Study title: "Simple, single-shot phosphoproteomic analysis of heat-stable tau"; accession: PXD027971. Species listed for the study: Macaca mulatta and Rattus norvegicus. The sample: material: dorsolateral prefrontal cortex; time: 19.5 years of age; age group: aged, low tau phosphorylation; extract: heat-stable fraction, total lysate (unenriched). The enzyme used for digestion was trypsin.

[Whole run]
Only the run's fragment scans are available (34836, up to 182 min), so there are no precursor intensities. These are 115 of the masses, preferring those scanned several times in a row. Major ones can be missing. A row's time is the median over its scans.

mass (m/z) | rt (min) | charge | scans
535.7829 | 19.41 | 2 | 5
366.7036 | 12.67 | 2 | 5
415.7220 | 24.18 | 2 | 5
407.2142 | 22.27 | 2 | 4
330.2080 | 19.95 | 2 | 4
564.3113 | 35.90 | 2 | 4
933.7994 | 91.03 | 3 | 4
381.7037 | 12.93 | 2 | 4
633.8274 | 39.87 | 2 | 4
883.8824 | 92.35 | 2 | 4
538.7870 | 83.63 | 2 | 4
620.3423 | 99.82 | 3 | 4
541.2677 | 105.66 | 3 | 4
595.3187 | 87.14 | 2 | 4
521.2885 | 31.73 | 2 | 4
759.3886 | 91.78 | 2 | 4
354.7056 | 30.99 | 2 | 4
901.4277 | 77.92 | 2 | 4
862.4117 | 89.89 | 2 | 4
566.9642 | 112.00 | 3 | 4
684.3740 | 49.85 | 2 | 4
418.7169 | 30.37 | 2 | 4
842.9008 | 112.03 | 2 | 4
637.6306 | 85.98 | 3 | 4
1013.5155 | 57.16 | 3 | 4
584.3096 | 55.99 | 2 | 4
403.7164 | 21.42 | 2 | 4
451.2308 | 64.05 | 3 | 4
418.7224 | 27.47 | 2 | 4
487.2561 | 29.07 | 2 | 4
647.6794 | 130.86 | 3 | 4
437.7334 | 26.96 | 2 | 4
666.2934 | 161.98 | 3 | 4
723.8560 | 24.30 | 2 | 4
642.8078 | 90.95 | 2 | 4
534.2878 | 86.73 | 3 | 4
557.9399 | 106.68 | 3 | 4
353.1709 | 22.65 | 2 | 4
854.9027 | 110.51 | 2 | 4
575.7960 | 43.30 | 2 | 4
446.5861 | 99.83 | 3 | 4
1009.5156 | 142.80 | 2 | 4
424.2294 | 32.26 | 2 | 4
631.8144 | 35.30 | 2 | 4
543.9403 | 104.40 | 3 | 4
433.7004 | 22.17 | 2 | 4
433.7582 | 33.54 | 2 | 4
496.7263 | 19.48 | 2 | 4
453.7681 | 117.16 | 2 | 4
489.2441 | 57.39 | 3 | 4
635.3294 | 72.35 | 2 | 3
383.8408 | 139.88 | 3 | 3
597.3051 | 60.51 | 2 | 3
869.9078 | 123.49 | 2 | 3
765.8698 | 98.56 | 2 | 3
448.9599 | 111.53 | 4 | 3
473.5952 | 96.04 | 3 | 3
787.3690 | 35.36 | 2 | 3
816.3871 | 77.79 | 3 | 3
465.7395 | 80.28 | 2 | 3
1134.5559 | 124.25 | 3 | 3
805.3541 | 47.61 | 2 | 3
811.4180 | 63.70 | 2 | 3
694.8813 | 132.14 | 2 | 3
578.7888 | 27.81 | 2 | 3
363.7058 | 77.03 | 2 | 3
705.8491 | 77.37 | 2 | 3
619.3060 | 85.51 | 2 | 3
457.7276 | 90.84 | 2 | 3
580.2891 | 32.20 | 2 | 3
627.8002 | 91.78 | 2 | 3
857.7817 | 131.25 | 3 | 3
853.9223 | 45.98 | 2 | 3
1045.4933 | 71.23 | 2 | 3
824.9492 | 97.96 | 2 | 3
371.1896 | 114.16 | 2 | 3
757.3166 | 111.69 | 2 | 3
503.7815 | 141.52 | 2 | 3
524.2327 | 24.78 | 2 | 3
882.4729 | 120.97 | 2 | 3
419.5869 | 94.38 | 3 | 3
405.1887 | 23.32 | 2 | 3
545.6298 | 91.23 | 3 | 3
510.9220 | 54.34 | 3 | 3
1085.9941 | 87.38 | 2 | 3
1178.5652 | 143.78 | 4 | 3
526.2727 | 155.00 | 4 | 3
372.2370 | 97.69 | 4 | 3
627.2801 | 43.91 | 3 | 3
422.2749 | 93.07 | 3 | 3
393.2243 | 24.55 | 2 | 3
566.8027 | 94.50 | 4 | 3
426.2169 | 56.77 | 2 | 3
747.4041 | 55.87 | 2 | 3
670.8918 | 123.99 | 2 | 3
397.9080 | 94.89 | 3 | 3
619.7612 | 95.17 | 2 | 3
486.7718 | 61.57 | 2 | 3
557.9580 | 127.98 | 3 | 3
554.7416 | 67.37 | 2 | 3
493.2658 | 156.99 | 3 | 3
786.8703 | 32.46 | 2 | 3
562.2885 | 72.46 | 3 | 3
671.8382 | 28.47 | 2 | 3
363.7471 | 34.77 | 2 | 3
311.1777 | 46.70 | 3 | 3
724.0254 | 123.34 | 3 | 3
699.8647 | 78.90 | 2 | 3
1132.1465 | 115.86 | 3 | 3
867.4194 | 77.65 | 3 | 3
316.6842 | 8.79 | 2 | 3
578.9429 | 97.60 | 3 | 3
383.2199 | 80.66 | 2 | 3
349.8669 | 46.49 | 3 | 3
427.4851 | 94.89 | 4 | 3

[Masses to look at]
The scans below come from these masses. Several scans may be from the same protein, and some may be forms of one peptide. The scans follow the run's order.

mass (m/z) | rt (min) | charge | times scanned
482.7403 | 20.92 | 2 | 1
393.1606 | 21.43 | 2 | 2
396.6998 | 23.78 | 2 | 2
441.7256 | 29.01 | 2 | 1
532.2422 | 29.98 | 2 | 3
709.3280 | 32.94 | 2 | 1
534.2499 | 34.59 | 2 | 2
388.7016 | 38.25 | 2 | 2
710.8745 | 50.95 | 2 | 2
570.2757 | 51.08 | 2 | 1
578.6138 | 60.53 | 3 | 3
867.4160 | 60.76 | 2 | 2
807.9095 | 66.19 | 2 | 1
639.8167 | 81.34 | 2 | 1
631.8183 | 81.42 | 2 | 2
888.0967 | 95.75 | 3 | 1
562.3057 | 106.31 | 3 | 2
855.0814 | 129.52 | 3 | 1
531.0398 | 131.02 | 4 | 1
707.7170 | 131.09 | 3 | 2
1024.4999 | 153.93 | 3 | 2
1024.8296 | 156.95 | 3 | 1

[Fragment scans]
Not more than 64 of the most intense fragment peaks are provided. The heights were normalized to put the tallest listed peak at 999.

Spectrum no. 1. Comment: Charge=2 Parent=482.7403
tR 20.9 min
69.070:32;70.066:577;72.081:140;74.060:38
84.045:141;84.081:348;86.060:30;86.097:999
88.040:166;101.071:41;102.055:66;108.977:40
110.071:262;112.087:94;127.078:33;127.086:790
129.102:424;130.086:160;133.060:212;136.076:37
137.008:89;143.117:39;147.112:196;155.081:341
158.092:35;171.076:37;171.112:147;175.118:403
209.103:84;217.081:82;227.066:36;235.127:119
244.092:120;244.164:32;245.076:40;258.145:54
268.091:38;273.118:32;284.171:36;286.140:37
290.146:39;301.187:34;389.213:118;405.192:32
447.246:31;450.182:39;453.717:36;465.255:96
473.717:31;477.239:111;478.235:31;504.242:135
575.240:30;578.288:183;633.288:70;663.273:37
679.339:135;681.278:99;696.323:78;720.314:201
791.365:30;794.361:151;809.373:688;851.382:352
Peaks accounted for: 175.118: y1 +R; 477.239: y4 +SSQ; 578.288: y5 +T; 679.339: y6 +T; 794.361: y7 +N[Deamidated]; 851.382: y8 +G; 171.112: b2 +IG; 286.140: b3 +N[Deamidated]; 158.092: y1-NH3; 143.117: a2; 258.145: a3; 74.060: immonium T; 84.045: immonium Q-NH3; 86.097: immonium L/I; 101.071: immonium Q; 112.087: immonium R-NH3
Assignment: IGN[Deamidated]TTSSQR - 99%

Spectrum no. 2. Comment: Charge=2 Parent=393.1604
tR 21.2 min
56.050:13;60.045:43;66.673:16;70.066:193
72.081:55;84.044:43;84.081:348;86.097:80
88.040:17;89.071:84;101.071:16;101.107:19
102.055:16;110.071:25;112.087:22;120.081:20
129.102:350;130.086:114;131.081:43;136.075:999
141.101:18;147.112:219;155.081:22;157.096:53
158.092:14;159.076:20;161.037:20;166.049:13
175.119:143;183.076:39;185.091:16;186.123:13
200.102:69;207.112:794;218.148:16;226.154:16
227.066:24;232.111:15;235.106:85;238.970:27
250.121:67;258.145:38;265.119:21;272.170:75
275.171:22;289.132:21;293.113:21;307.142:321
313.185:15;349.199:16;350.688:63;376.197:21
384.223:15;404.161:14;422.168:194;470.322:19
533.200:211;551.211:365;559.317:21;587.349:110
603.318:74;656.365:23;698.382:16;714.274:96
Peaks accounted for: 147.112: y1 +K; 250.121: y2 +C; 307.142: y3 +G; 422.168: y4 +D; 551.211: y5 +E; 714.274: y6 +Y; 235.106: b2 +AY; 129.102: y1-H2O; 130.086: y1-NH3; 232.111: y2-H2O; 289.132: y3-H2O; 404.161: y4-H2O; 533.200: y5-H2O; 207.112: a2; 161.037: int GC; 265.119: int YE-CO; 293.113: int YE; 84.044: immonium E-H2O; 84.081: immonium K-NH3; 88.040: immonium D; 101.107: immonium K; 102.055: immonium E; 136.075: immonium Y
Assignment: AYEDGCK - 99%

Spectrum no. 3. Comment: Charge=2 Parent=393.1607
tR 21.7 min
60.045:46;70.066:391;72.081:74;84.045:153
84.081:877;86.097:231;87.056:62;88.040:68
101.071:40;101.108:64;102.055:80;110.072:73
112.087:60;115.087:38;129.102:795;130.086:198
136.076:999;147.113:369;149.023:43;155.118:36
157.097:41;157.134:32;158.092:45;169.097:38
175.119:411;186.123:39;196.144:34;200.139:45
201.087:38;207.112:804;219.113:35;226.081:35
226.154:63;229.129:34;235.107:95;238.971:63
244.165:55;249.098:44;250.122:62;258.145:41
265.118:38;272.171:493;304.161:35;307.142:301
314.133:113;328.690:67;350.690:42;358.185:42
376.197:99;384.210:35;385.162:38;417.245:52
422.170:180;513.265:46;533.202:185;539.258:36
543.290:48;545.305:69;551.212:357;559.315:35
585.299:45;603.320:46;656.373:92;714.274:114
Same precursor as scan 2. Recurring here: scan 2's b2, y1, y2, y3, y4, y5 and y6.
Peaks accounted for: 147.113: y1 +K; 250.122: y2 +C; 307.142: y3 +G; 422.170: y4 +D; 551.212: y5 +E; 714.274: y6 +Y; 235.107: b2 +AY; 129.102: y1-H2O; 130.086: y1-NH3; 533.202: y5-H2O; 207.112: a2; 84.045: immonium E-H2O; 84.081: immonium K-NH3; 88.040: immonium D; 101.108: immonium K; 102.055: immonium E; 136.076: immonium Y
Assignment: AYEDGCK - 99%

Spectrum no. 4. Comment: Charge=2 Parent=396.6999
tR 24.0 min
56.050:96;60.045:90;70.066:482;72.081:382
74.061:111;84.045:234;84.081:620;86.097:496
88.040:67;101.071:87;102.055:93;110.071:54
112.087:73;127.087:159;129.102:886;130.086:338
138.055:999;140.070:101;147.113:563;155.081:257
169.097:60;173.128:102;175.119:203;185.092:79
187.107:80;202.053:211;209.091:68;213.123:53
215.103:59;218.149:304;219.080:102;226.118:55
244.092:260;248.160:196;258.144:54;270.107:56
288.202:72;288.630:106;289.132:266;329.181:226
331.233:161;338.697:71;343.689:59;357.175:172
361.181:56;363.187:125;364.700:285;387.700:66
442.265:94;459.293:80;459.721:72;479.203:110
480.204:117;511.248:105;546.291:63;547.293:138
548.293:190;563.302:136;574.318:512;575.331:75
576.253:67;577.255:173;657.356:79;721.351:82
Peaks accounted for: 147.113: y1 +K; 218.149: y2 +A; 331.233: y3 +L; 459.293: y4 +Q; 574.318: y5 +D; 721.351: y6 +M[Oxidation]; 361.181: y6++; 219.080: b2 +AM[Oxidation]; 129.102: y1-H2O; 130.086: y1-NH3; 442.265: y4-NH3; 657.356: y6-CH4SO; 329.181: y6-CH4SO++; 155.081: b2-CH4SO; 270.107: b3-CH4SO; 511.248: b5-CH4SO; 364.700: precursor-CH4SO++; 357.175: int DQL; 84.045: immonium Q-NH3; 84.081: immonium K-NH3; 86.097: immonium L/I; 88.040: immonium D; 101.071: immonium Q
Assignment: AM[Oxidation]DQLAK - 99%

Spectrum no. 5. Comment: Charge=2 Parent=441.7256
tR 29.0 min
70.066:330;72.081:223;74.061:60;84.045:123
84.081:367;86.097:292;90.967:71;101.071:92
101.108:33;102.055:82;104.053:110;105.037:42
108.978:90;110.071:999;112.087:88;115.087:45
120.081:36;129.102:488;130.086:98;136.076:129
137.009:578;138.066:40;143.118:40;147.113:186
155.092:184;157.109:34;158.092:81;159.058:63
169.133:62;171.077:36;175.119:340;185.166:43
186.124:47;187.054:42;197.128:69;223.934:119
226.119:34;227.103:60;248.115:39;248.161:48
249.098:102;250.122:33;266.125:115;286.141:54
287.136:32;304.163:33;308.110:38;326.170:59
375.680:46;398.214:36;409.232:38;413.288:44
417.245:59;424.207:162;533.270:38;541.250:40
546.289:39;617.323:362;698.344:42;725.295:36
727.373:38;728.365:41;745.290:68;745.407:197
Peaks accounted for: 175.119: y1 +R; 304.163: y2 +E; 417.245: y3 +I; 546.289: y4 +E; 617.323: y5 +A; 266.125: b2 +HQ; 157.109: y1-H2O; 158.092: y1-NH3; 287.136: y2-NH3; 727.373: y6-H2O; 728.365: y6-NH3; 248.115: b2-H2O; 249.098: b2-NH3; 84.045: immonium E-H2O; 86.097: immonium L/I; 101.071: immonium Q; 102.055: immonium E; 110.071: immonium H; 112.087: immonium R-NH3
Assignment: HQAEIER - 99%

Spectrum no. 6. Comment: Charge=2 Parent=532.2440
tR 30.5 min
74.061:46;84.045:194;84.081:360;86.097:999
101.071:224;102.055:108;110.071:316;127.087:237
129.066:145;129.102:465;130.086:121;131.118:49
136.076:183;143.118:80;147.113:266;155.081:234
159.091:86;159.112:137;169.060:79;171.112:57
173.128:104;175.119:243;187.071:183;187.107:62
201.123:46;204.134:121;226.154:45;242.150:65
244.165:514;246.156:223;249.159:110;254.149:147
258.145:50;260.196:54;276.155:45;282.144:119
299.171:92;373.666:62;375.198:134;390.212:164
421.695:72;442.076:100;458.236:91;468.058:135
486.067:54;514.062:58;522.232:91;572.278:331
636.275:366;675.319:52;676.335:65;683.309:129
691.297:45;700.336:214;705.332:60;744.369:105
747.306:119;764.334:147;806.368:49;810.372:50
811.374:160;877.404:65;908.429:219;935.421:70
Peaks accounted for: 175.119: y1 +R; 246.156: y2 +A; 375.198: y3 +E; 522.232: y4 +M[Oxidation]; 636.275: y5 +N; 764.334: y6 +Q; 187.071: b2 +EG; 458.236: y4-CH4SO; 572.278: y5-CH4SO; 700.336: y6-CH4SO; 747.306: y6-NH3; 373.666: y6-H2O++; 169.060: b2-H2O; 282.144: b3-H2O; 102.055: a1; 299.171: int GLQ; 84.045: immonium E-H2O; 86.097: immonium L/I; 101.071: immonium Q
Assignment: EGLQNM[Oxidation]EAR - 99%

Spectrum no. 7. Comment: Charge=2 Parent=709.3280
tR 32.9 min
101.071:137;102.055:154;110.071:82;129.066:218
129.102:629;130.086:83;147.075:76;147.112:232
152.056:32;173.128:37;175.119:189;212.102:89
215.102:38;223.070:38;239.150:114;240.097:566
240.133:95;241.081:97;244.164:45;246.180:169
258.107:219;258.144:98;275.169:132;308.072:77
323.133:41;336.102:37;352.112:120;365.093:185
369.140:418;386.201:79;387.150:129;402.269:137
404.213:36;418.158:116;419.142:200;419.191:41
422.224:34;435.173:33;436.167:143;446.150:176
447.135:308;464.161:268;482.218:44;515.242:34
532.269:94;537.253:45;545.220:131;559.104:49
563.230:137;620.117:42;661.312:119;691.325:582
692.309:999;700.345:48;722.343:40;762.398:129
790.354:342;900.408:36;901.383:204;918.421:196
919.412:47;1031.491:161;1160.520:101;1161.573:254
Peaks accounted for: 147.112: y1 +K; 275.169: y2 +Q; 404.213: y3 +E; 532.269: y4 +Q; 661.312: y5 +E; 790.354: y6 +E; 918.421: y7 +Q; 1031.491: y8 +L; 258.107: b2 +EQ; 387.150: b3 +E; 129.102: y1-H2O; 130.086: y1-NH3; 258.144: y2-NH3; 386.201: y3-H2O; 515.242: y4-NH3; 900.408: y7-H2O; 901.383: y7-NH3; 240.097: b2-H2O; 241.081: b2-NH3; 369.140: b3-H2O; 482.218: b4-H2O; 102.055: a1; 101.071: immonium Q
Assignment: EQELQEEQEQK - 99%

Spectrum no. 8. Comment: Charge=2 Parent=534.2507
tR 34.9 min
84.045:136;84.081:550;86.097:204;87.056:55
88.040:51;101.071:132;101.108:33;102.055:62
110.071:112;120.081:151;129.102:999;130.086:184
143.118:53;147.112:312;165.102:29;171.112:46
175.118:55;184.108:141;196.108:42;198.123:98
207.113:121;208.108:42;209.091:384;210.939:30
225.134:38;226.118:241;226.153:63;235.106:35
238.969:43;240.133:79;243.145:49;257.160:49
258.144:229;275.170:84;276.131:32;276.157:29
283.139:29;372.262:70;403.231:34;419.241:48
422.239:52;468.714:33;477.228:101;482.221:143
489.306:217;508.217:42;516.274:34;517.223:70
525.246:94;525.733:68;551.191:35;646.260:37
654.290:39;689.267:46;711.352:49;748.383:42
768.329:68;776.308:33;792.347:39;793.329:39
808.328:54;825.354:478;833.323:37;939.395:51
Peaks accounted for: 147.112: y1 +K; 275.170: y2 +Q; 422.239: y3 +F; 525.246: y4 +C; 654.290: y5 +E; 768.329: y6 +N; 825.354: y7 +G; 477.228: y8++ +K; 243.145: b2 +NK; 646.260: b6; 793.329: b7 +F; 129.102: y1-H2O; 130.086: y1-NH3; 257.160: y2-H2O; 258.144: y2-NH3; 508.217: y4-NH3; 808.328: y7-NH3; 468.714: y8-NH3++; 225.134: b2-H2O; 226.118: b2-NH3; 283.139: b3-NH3; 776.308: b7-NH3; 87.056: a1; 525.733: precursor-NH3++; 84.045: immonium E-H2O; 84.081: immonium K-NH3; 101.071: immonium Q; 101.108: immonium K; 102.055: immonium E; 120.081: immonium F
Assignment: NKGNECFQK - 99%

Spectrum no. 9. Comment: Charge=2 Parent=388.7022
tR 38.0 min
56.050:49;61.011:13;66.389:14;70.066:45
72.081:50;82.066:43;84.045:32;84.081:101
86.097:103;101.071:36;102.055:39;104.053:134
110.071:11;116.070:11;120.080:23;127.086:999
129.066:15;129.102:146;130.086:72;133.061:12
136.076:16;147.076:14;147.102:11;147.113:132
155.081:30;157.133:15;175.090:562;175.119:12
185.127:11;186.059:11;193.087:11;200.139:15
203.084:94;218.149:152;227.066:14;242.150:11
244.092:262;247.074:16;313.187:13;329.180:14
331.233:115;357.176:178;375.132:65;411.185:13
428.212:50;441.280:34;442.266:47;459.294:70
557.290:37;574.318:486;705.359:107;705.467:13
Relative to scan 4, this peptide measures about 16.00 Da lighter. Recurring here: scan 4's y1, y2, y3, y4 and y5. Shifted by that mass: that scan's b2 to 203.084, y6 to 705.359.
Peaks accounted for: 147.113: y1 +K; 218.149: y2 +A; 331.233: y3 +L; 459.294: y4 +Q; 574.318: y5 +D; 705.359: y6 +M; 203.084: b2 +AM; 129.102: y1-H2O; 130.086: y1-NH3; 200.139: y2-H2O; 441.280: y4-H2O; 442.266: y4-NH3; 557.290: y5-NH3; 175.090: a2; 157.133: int LA-CO; 185.127: int LA; 242.150: int QL; 244.092: int DQ; 247.074: int MD; 313.187: int QLA; 357.176: int DQL; 375.132: int MDQ; 428.212: int DQLA; 84.045: immonium Q-NH3; 84.081: immonium K-NH3; 86.097: immonium L/I; 101.071: immonium Q; 104.053: immonium M
Assignment: AMDQLAK - 99%

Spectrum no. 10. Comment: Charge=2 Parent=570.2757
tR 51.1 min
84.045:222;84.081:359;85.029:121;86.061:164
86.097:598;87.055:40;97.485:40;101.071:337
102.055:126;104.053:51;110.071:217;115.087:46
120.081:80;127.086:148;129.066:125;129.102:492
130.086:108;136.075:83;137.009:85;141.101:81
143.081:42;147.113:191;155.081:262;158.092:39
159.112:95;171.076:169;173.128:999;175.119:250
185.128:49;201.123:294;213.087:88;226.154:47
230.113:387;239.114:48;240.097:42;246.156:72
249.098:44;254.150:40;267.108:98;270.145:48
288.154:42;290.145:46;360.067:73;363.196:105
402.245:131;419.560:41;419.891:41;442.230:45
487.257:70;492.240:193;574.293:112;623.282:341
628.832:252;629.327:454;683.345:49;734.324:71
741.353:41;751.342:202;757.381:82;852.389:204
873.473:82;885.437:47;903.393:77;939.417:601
Peaks accounted for: 175.119: y1 +R; 363.196: y3 +ST; 492.240: y4 +E; 623.282: y5 +M; 751.342: y6 +Q; 852.389: y7 +T; 939.417: y8 +S; 201.123: b2 +SL; 288.154: b3 +S; 158.092: y1-NH3; 270.145: b3-H2O; 173.128: a2; 84.045: immonium E-H2O; 86.097: immonium L/I; 101.071: immonium Q; 102.055: immonium E; 104.053: immonium M
Assignment: SLSTQMESTR - 90%

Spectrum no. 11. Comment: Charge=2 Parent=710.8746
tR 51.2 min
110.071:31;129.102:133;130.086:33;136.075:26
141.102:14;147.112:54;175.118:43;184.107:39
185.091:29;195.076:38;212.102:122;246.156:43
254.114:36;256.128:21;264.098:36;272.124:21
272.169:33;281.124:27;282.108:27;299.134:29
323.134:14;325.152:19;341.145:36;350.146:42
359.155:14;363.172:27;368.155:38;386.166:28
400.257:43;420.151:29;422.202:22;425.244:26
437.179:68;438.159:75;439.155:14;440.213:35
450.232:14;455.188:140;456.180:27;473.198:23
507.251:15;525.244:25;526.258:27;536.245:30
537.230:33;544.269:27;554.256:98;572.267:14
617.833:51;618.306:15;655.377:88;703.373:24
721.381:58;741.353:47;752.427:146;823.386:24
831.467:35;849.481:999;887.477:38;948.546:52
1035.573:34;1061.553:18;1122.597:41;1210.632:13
Peaks accounted for: 147.112: y1 +K; 400.257: y4 +GPV; 655.377: y7 +PSA; 752.427: y8 +P; 849.481: y9 +P; 425.244: y9++; 948.546: y10 +V; 1035.573: y11 +S; 212.102: b2 +NP; 299.134: b3 +S; 386.166: b4 +S; 473.198: b5 +S; 572.267: b6 +V; 129.102: y1-H2O; 130.086: y1-NH3; 831.467: y9-H2O; 195.076: b2-NH3; 281.124: b3-H2O; 282.108: b3-NH3; 368.155: b4-H2O; 455.188: b5-H2O; 554.256: b6-H2O; 184.107: a2; 544.269: a6; 185.091: int PS; 254.114: int PSS-H2O; 256.128: int PSA; 272.124: int PSS; 359.155: int PSSS; 450.232: int PPPSA; 507.251: int PPPSAG
Assignment: NPSSSVPPPSAGPVK - 99%

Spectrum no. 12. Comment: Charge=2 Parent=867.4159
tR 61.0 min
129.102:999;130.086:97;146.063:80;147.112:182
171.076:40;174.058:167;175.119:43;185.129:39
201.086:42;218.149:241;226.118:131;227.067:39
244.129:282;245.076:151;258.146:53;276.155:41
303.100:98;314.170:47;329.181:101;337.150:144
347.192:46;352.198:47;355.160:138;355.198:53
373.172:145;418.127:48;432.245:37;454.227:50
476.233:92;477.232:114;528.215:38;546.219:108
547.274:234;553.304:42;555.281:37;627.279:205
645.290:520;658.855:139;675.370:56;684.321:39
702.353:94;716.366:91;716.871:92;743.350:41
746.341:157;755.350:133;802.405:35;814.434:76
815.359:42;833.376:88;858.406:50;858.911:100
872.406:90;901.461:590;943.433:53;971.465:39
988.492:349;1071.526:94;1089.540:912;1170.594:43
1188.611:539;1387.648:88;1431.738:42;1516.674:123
Peaks accounted for: 147.112: y1 +K; 218.149: y2 +A; 347.192: y3 +E; 476.233: y4 +E; 547.274: y5 +A; 675.370: y6 +K; 901.461: y8 +PE; 988.492: y9 +S; 1089.540: y10 +T; 1188.611: y11 +V; 658.855: y12++ +K; 1431.738: y13 +D; 716.366: y13++; 174.058: b1 +[Acetyl]-M; 303.100: b2 +E; 418.127: b3 +D; 546.219: b4 +K; 645.290: b5 +V; 746.341: b6 +T; 833.376: b7 +S; 1387.648: b12; 1516.674: b13 +E; 129.102: y1-H2O; 130.086: y1-NH3; 329.181: y3-H2O; 971.465: y9-NH3; 1071.526: y10-H2O; 1170.594: y11-H2O; 528.215: b4-H2O; 627.279: b5-H2O; 815.359: b7-H2O; 146.063: a1; 858.406: precursor-H2O++; 858.911: precursor-NH3++; 201.086: int AE; 227.067: int ED-H2O; 244.129: int DK; 245.076: int ED; 258.146: int EK; 355.160: int EDK-H2O; 355.198: int PEK; 373.172: int EDK; 684.321: int PEKAEE; 716.871: y13++ iso1
Assignment: [Acetyl]-MEDKVTSPEKAEEAK - 99%

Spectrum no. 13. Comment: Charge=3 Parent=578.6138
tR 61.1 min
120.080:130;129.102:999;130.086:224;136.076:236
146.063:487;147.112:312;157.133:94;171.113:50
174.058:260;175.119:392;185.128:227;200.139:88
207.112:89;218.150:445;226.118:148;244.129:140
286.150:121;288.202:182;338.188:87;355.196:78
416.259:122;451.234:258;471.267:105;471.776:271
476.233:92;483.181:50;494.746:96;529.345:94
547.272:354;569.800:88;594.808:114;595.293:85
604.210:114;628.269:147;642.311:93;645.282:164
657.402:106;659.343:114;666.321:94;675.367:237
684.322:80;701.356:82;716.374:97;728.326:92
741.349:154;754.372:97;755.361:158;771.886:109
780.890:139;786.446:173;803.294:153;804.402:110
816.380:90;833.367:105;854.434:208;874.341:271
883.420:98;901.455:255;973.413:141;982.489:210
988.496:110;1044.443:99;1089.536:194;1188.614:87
Same neutral mass as scan 12, in a different charge state and at about the same time. Recurring here: scan 12's y4, y5, y6, y8, y9, y10, y11 and y13++.
Peaks accounted for: 147.112: y1 +K; 218.150: y2 +A; 476.233: y4 +EE; 547.272: y5 +A; 675.367: y6 +K; 338.188: y6++; 804.402: y7 +E; 901.455: y8 +P; 451.234: y8++; 988.496: y9 +S; 494.746: y9++; 1089.536: y10 +T; 1188.614: y11 +V; 594.808: y11++; 716.374: y13++ +DK; 780.890: y14++ +E; 174.058: b1 +[Acetyl]-M; 645.282: b5; 833.367: b7 +TS; 129.102: y1-H2O; 130.086: y1-NH3; 200.139: y2-H2O; 771.886: y14-H2O++; 628.269: b5-NH3; 728.326: b6-H2O; 146.063: a1; 244.129: int DK; 355.196: int PEK; 684.322: int PEKAEE
Assignment: [Acetyl]-MEDKVTSPEKAEEAK - 99%

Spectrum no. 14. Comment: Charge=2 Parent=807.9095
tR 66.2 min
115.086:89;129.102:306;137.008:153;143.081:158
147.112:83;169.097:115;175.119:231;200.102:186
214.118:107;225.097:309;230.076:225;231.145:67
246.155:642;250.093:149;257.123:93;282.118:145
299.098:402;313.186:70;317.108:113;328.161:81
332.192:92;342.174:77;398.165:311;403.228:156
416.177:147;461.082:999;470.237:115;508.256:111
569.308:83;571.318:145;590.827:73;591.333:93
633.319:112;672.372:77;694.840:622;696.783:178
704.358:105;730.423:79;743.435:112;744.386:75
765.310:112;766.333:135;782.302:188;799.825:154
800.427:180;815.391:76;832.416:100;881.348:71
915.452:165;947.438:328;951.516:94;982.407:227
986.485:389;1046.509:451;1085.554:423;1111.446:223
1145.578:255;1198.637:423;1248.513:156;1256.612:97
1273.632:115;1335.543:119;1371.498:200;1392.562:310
Peaks accounted for: 147.112: y1 +K; 332.192: y3 +GQ; 403.228: y4 +A; 633.319: y6 +TE; 704.358: y7 +A; 832.416: y8 +Q; 947.438: y9 +D; 1046.509: y10 +V; 1145.578: y11 +V; 1273.632: y12 +Q; 143.081: b2 +AA; 214.118: b3 +A; 342.174: b4 +Q; 470.237: b5 +Q; 569.308: b6 +V; 129.102: y1-H2O; 815.391: y8-NH3; 1256.612: y12-NH3; 115.086: a2; 257.123: int AGQ; 328.161: int AQQ; 416.177: int DQAT
Assignment: AAAQQVVDQATEAGQK - 99%

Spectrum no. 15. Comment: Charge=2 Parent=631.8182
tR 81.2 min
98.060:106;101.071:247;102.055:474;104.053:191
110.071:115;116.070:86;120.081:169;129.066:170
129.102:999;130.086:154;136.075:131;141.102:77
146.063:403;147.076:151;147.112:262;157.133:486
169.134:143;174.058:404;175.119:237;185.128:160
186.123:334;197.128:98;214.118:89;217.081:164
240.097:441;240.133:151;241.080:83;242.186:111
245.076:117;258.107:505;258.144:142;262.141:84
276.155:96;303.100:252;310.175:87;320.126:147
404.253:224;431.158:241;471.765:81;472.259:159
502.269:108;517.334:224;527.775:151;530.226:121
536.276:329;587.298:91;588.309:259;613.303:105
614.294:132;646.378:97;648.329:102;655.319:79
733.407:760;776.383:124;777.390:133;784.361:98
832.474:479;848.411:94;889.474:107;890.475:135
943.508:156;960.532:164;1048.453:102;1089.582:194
Peaks accounted for: 147.112: y1 +K; 276.155: y2 +E; 404.253: y3 +K; 517.334: y4 +L; 646.378: y5 +E; 733.407: y6 +S; 832.474: y7 +V; 960.532: y8 +Q; 1089.582: y9 +E; 174.058: b1 +[Acetyl]-M; 303.100: b2 +E; 431.158: b3 +Q; 530.226: b4 +V; 129.102: y1-H2O; 130.086: y1-NH3; 258.144: y2-H2O; 943.508: y8-NH3; 471.765: y8-H2O++; 472.259: y8-NH3++; 146.063: a1; 101.071: immonium Q; 102.055: immonium E; 104.053: immonium M
Assignment: [Acetyl]-MEQVSELKEK - 99%

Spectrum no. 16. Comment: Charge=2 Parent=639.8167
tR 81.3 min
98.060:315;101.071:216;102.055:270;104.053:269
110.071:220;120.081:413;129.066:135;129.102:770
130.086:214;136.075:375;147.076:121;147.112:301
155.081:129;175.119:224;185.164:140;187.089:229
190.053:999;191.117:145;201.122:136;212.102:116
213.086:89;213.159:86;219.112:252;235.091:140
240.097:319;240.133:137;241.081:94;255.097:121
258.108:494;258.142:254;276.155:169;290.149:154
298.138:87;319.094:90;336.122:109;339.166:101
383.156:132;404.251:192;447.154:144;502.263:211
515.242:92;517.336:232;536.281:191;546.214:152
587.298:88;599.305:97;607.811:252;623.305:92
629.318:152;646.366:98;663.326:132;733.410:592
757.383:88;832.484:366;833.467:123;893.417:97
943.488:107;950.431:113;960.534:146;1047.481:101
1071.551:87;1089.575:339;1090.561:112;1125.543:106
Compared with scan 15, the neutral mass is about 16.00 Da heavier. Shared peaks include that scan's y2, y3, y4, y5, y6, y7, y8 and y9. Moved by the same mass: scan 15's b1 to 190.053, b2 to 319.094, b3 to 447.154, b4 to 546.214.
Peaks accounted for: 147.112: y1 +K; 276.155: y2 +E; 404.251: y3 +K; 517.336: y4 +L; 646.366: y5 +E; 733.410: y6 +S; 832.484: y7 +V; 960.534: y8 +Q; 1089.575: y9 +E; 190.053: b1 +[Acetyl]-M[Oxidation]; 319.094: b2 +E; 447.154: b3 +Q; 546.214: b4 +V; 129.102: y1-H2O; 130.086: y1-NH3; 258.142: y2-H2O; 1071.551: y9-H2O; 536.281: y9-H2O++; 255.097: b2-CH4SO; 383.156: b3-CH4SO; 607.811: precursor-CH4SO++; 101.071: immonium Q; 102.055: immonium E; 104.053: immonium M
Assignment: [Acetyl]-M[Oxidation]EQVSELKEK - 99%

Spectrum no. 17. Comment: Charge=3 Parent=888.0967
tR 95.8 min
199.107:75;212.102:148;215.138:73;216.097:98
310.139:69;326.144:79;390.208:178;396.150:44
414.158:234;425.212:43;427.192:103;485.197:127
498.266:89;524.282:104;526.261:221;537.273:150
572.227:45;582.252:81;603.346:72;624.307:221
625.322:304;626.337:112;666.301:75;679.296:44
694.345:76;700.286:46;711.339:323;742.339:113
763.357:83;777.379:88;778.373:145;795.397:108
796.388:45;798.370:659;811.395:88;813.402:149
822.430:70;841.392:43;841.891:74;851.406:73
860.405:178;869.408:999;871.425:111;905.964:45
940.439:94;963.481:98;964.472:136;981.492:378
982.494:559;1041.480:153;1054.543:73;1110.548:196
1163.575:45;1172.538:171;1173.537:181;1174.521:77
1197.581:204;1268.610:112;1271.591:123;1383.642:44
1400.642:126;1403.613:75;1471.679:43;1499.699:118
Peaks accounted for: 390.208: y3 +SQR; 537.273: y4 +F; 624.307: y5 +S; 711.339: y6 +S; 798.370: y7 +S; 869.408: y8 +A; 982.494: y9 +L; 1110.548: y10 +Q; 1197.581: y11 +S; 1268.610: y12 +A; 1383.642: y13 +D; 841.392: y16++ +PNS; 199.107: b2 +TP; 427.192: b4 +NN; 526.261: b5 +V; 625.322: b6 +V; 813.402: b8 +ST; 981.492: b10 +PA; 851.406: y8-H2O; 694.345: b7-H2O; 795.397: b8-H2O; 796.388: b8-NH3; 963.481: b10-H2O; 964.472: b10-NH3; 498.266: a5; 212.102: int PN; 216.097: int SQ; 326.144: int PNN; 414.158: int PNSD; 425.212: int PNNV; 485.197: int PNSDA; 524.282: int PNNVV; 572.227: int PNSDAS; 582.252: int PAPNSD; 841.891: y16++ iso1
Assignment: TPNNVVSTPAPNSDASQLASSSFSQR - 99%
Looks chimeric with: KFVEVMTEYNATQSK (2+, m/z 887.94): 603.346: b5; 811.395: y7; 940.439: y8; 1041.480: y9; 1271.591: y11; 1499.699: y13

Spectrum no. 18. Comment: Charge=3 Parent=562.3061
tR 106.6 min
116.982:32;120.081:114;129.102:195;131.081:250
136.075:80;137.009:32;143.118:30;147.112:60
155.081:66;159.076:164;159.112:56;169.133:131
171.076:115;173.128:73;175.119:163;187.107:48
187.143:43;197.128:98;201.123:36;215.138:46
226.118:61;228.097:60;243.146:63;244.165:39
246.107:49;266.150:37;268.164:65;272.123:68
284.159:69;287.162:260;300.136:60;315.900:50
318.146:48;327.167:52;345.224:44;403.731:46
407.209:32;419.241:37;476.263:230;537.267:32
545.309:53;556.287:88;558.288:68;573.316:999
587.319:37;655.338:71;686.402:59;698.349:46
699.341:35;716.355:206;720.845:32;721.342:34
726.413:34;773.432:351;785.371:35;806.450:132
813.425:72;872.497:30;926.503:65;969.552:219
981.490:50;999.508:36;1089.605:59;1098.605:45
Peaks accounted for: 175.119: y1 +R; 419.241: y3 +IM; 476.263: y4 +G; 573.316: y5 +P; 287.162: y5++; 686.402: y6 +L; 773.432: y7 +S; 872.497: y8 +V; 969.552: y9 +P; 1098.605: y10 +E; 159.076: b2 +SA; 246.107: b3 +S; 587.319: b6 +VNK; 716.355: b7 +E; 407.209: b8++ +P; 999.508: b10 +VS; 556.287: y5-NH3; 228.097: b3-H2O; 327.167: b4-H2O; 698.349: b7-H2O; 981.490: b10-H2O; 131.081: a2; 155.081: int PG; 159.112: int SV-CO; 169.133: int PV-CO; 173.128: int SL-CO; 187.107: int SV; 197.128: int PV; 201.123: int SL; 243.146: int NK; 266.150: int PVS-H2O; 268.164: int LPG; 284.159: int PVS
Assignment: SASVNKEPVSLPGIMR - 99%

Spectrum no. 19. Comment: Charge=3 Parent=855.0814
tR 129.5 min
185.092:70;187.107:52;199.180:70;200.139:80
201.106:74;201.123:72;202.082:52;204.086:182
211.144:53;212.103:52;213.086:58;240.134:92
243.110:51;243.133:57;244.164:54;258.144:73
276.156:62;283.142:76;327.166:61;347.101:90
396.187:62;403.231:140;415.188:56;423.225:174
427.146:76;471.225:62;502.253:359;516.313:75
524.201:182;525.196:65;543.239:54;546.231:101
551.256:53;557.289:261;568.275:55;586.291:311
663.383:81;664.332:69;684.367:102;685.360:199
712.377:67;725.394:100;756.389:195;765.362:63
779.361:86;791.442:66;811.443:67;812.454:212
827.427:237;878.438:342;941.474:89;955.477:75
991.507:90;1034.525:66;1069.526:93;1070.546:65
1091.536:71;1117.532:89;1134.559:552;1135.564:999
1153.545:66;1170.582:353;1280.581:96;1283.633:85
Peaks accounted for: 276.156: y2 +EK; 423.225: y3 +F; 586.291: y4 +Y; 685.360: y5 +V; 756.389: y6 +A; 827.427: y7 +A; 955.477: y8 +Q; 1069.526: y9 +N; 1170.582: y10 +T; 200.139: b2 +AK; 557.289: b5 +ELD; 1117.532: b10; 1280.581: b11 +Y; 258.144: y2-H2O; 568.275: y4-H2O; 1153.545: y10-NH3; 1135.564: b20-H2O++; 185.092: int DP-CO; 213.086: int DP; 243.110: int NQ; 243.133: int EL
Assignment: AKELDPTNM[Oxidation]TYITNQAAVYFEK - 99%

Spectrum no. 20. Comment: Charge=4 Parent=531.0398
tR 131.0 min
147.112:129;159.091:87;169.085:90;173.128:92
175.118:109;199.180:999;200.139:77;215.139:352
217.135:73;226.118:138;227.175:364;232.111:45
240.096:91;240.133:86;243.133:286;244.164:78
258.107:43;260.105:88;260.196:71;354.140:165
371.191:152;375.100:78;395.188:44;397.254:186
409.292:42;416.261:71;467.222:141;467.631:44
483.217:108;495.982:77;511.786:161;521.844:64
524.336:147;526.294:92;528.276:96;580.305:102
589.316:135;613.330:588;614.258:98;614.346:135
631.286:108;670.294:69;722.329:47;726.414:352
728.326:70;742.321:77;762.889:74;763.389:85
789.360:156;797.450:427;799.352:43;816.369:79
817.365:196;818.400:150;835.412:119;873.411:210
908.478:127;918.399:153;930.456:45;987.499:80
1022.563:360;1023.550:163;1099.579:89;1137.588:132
Peaks accounted for: 147.112: y1 +K; 260.196: y2 +L; 397.254: y3 +H; 526.294: y4 +E; 613.330: y5 +S; 726.414: y6 +L; 797.450: y7 +A; 1022.563: y9 +PQ; 511.786: y9++; 1137.588: y10 +D; 762.889: y13++ +MQK; 227.175: b2 +LI; 1099.579: b9; 908.478: y8-NH3; 818.400: y14-NH3++; 199.180: a2; 215.139: int LE-CO; 226.118: int PQ; 232.111: int QM-CO; 240.096: int EQ-H2O; 243.133: int LE; 258.107: int EQ; 260.105: int QM; 354.140: int SEH; 371.191: int LEQ; 467.222: int LSEH; 763.389: y13++ iso1
Assignment: LILEQMQKDPQALSEHLK - 99%

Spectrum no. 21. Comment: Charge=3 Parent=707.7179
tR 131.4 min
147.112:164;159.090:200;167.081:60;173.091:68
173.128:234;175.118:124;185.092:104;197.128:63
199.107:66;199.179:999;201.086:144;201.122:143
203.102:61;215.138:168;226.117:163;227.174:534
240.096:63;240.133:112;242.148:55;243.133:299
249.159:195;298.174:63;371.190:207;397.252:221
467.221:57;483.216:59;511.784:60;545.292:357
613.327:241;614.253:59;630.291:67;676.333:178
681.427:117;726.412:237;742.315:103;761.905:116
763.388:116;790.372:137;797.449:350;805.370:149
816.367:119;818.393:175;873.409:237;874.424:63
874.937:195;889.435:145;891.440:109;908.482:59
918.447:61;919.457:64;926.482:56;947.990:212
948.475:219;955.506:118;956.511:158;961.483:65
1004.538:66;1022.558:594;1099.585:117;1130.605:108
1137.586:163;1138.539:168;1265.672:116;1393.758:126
The same neutral mass as scan 20, at another charge and at about the same time. The peaks in common include that scan's y1, y3, y5, y6, y7, y9, y9++ and y10.
Peaks accounted for: 147.112: y1 +K; 397.252: y3 +HL; 613.327: y5 +SE; 726.412: y6 +L; 797.449: y7 +A; 1022.558: y9 +PQ; 511.784: y9++; 1137.586: y10 +D; 1265.672: y11 +K; 1393.758: y12 +Q; 891.440: y15++ +EQM; 947.990: y16++ +L; 1004.538: y17++ +I; 227.174: b2 +LI; 1099.585: b9; 908.482: y8-NH3; 199.179: a2; 173.128: int LS-CO; 201.122: int LS; 215.138: int LE-CO; 226.117: int PQ; 243.133: int LE; 371.190: int LEQ; 467.221: int LSEH
Assignment: LILEQMQKDPQALSEHLK - 99%

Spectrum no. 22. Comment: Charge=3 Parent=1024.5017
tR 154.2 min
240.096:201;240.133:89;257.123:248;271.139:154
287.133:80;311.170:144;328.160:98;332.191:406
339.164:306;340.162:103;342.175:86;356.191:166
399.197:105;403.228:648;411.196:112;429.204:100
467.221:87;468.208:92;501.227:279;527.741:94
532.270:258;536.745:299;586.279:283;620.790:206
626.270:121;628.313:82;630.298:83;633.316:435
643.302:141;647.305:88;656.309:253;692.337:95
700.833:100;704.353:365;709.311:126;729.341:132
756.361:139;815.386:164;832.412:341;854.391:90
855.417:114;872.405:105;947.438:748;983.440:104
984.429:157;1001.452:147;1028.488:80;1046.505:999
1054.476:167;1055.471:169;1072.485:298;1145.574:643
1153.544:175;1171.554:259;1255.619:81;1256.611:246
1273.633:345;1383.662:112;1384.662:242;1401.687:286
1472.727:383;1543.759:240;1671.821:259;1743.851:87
Against scan 14, the neutral mass is about 1456.68 Da heavier. Recurring here: scan 14's y4, y6, y7, y8, y9, y10, y11 and y12.
Peaks accounted for: 332.191: y3 +GQK; 403.228: y4 +A; 532.270: y5 +E; 633.316: y6 +T; 704.353: y7 +A; 832.412: y8 +Q; 947.438: y9 +D; 1046.505: y10 +V; 1145.574: y11 +V; 1273.633: y12 +Q; 1401.687: y13 +Q; 1472.727: y14 +A; 1543.759: y15 +A; 1671.821: y17 +GA; 257.123: b2 +QQ; 356.191: b3 +V; 643.302: b6 +EGT; 872.405: b8 +TQ; 1001.452: b9 +E; 1072.485: b10 +A; 1171.554: b11 +V; 815.386: y8-NH3; 1028.488: y10-H2O; 1255.619: y12-H2O; 1256.611: y12-NH3; 628.313: y12-H2O++; 1384.662: y13-NH3; 692.337: y13-H2O++; 240.096: b2-NH3; 339.164: b3-NH3; 467.221: b4-H2O; 468.208: b4-NH3; 626.270: b6-NH3; 854.391: b8-H2O; 983.440: b9-H2O; 984.429: b9-NH3; 1054.476: b10-H2O; 1153.544: b11-H2O; 271.139: int AAQ; 287.133: int SAAG; 328.160: int AQQ; 342.175: int AAAQ; 399.197: int AAQQ; 1055.471: b10-H2O iso1
Assignment: QQVEGTTQEAVSAAGAAAQQVVDQATEAGQK - 99%

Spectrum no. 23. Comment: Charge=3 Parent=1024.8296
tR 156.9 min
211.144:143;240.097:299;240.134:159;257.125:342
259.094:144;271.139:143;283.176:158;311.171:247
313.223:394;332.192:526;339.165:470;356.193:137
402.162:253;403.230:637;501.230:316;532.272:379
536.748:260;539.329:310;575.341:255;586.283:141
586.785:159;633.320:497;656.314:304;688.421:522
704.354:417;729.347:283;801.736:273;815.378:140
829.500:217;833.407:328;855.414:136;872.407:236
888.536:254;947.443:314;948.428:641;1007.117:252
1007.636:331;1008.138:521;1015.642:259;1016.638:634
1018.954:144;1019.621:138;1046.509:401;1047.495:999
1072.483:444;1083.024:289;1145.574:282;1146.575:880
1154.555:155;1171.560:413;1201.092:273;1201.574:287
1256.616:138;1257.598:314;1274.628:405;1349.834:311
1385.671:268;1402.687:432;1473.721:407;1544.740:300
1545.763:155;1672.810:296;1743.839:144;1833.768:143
Against scan 22, this peptide measures about 0.98 Da heavier. The peaks in common include that scan's b8, b10, b11, y3, y4, y5, y6 and y7. Shifted by that mass: scan 22's y8 to 833.407, y9 to 948.428, y10 to 1047.495, y11 to 1146.575, y12 to 1274.628.
Peaks accounted for: 332.192: y3 +GQK; 403.230: y4 +A; 532.272: y5 +E; 633.320: y6 +T; 704.354: y7 +A; 833.407: y8 +Q[Deamidated]; 948.428: y9 +D; 1047.495: y10 +V; 1146.575: y11 +V; 1274.628: y12 +Q; 1402.687: y13 +Q; 1473.721: y14 +A; 1544.740: y15 +A; 1672.810: y17 +GA; 1743.839: y18 +A; 257.125: b2 +QQ; 356.193: b3 +V; 872.407: b8; 1072.483: b10 +EA; 1171.560: b11 +V; 815.378: y8-H2O; 1256.616: y12-H2O; 1257.598: y12-NH3; 1385.671: y13-NH3; 240.097: b2-NH3; 339.165: b3-NH3; 271.139: int AAQ
Assignment: QQVEGTTQEAVSAAGAAAQQVVDQ[Deamidated]ATEAGQK - 98%

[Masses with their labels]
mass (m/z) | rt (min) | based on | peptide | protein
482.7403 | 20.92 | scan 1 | IGN[Deamidated]TTSSQR | LMO7
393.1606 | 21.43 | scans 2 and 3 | AYEDGCK | STIP1
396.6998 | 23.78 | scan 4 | AM[Oxidation]DQLAK | C10orf116
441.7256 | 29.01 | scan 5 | HQAEIER | LMO7
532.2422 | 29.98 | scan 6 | EGLQNM[Oxidation]EAR | STIP1
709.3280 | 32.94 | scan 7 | EQELQEEQEQK | LMO7
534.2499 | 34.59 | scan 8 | NKGNECFQK | STIP1
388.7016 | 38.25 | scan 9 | AMDQLAK | C10orf116
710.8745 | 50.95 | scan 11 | NPSSSVPPPSAGPVK | LMO7
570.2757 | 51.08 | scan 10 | SLSTQMESTR | LMO7
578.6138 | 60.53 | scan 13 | [Acetyl]-MEDKVTSPEKAEEAK | Arpp19
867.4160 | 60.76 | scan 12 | [Acetyl]-MEDKVTSPEKAEEAK | Arpp19
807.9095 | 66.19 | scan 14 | AAAQQVVDQATEAGQK | C10orf116
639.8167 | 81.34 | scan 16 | [Acetyl]-M[Oxidation]EQVSELKEK | a variant or close relative of STIP1
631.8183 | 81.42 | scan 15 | [Acetyl]-MEQVSELKEK | a variant or close relative of STIP1
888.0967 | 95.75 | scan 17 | TPNNVVSTPAPNSDASQLASSSFSQR | LMO7
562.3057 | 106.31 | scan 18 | SASVNKEPVSLPGIMR | LMO7
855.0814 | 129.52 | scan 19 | AKELDPTNM[Oxidation]TYITNQAAVYFEK | STIP1
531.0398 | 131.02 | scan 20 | LILEQMQKDPQALSEHLK | STIP1
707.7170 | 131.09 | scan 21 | LILEQMQKDPQALSEHLK | STIP1
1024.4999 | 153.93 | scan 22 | QQVEGTTQEAVSAAGAAAQQVVDQATEAGQK | a variant or close relative of C10orf116
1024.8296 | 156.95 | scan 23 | QQVEGTTQEAVSAAGAAAQQVVDQ[Deamidated]ATEAGQK | a variant or close relative of C10orf116

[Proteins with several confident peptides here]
- Scans 1, 5, 7, 10, 11, 17 and 18: 7 peptides of LIM domain only protein 7 isoform 2 (LMO7, H9FUD1). These scans cover residues 597-606, 664-689, 1066-1076, 1094-1100, 1159-1167, 1206-1221 and 1276-1290 of its 1385 residues.
- Scans 2, 3, 6, 8, 15, 16, 19, 20 and 21: 6 peptides of Stress-induced-phosphoprotein 1 (STIP1, H9FP55) or of its close relatives.
- Scans 4, 9, 14, 22 and 23: 3 peptides of Adipose specific 2 (C10orf116, F7H4Y0) or of its close relatives.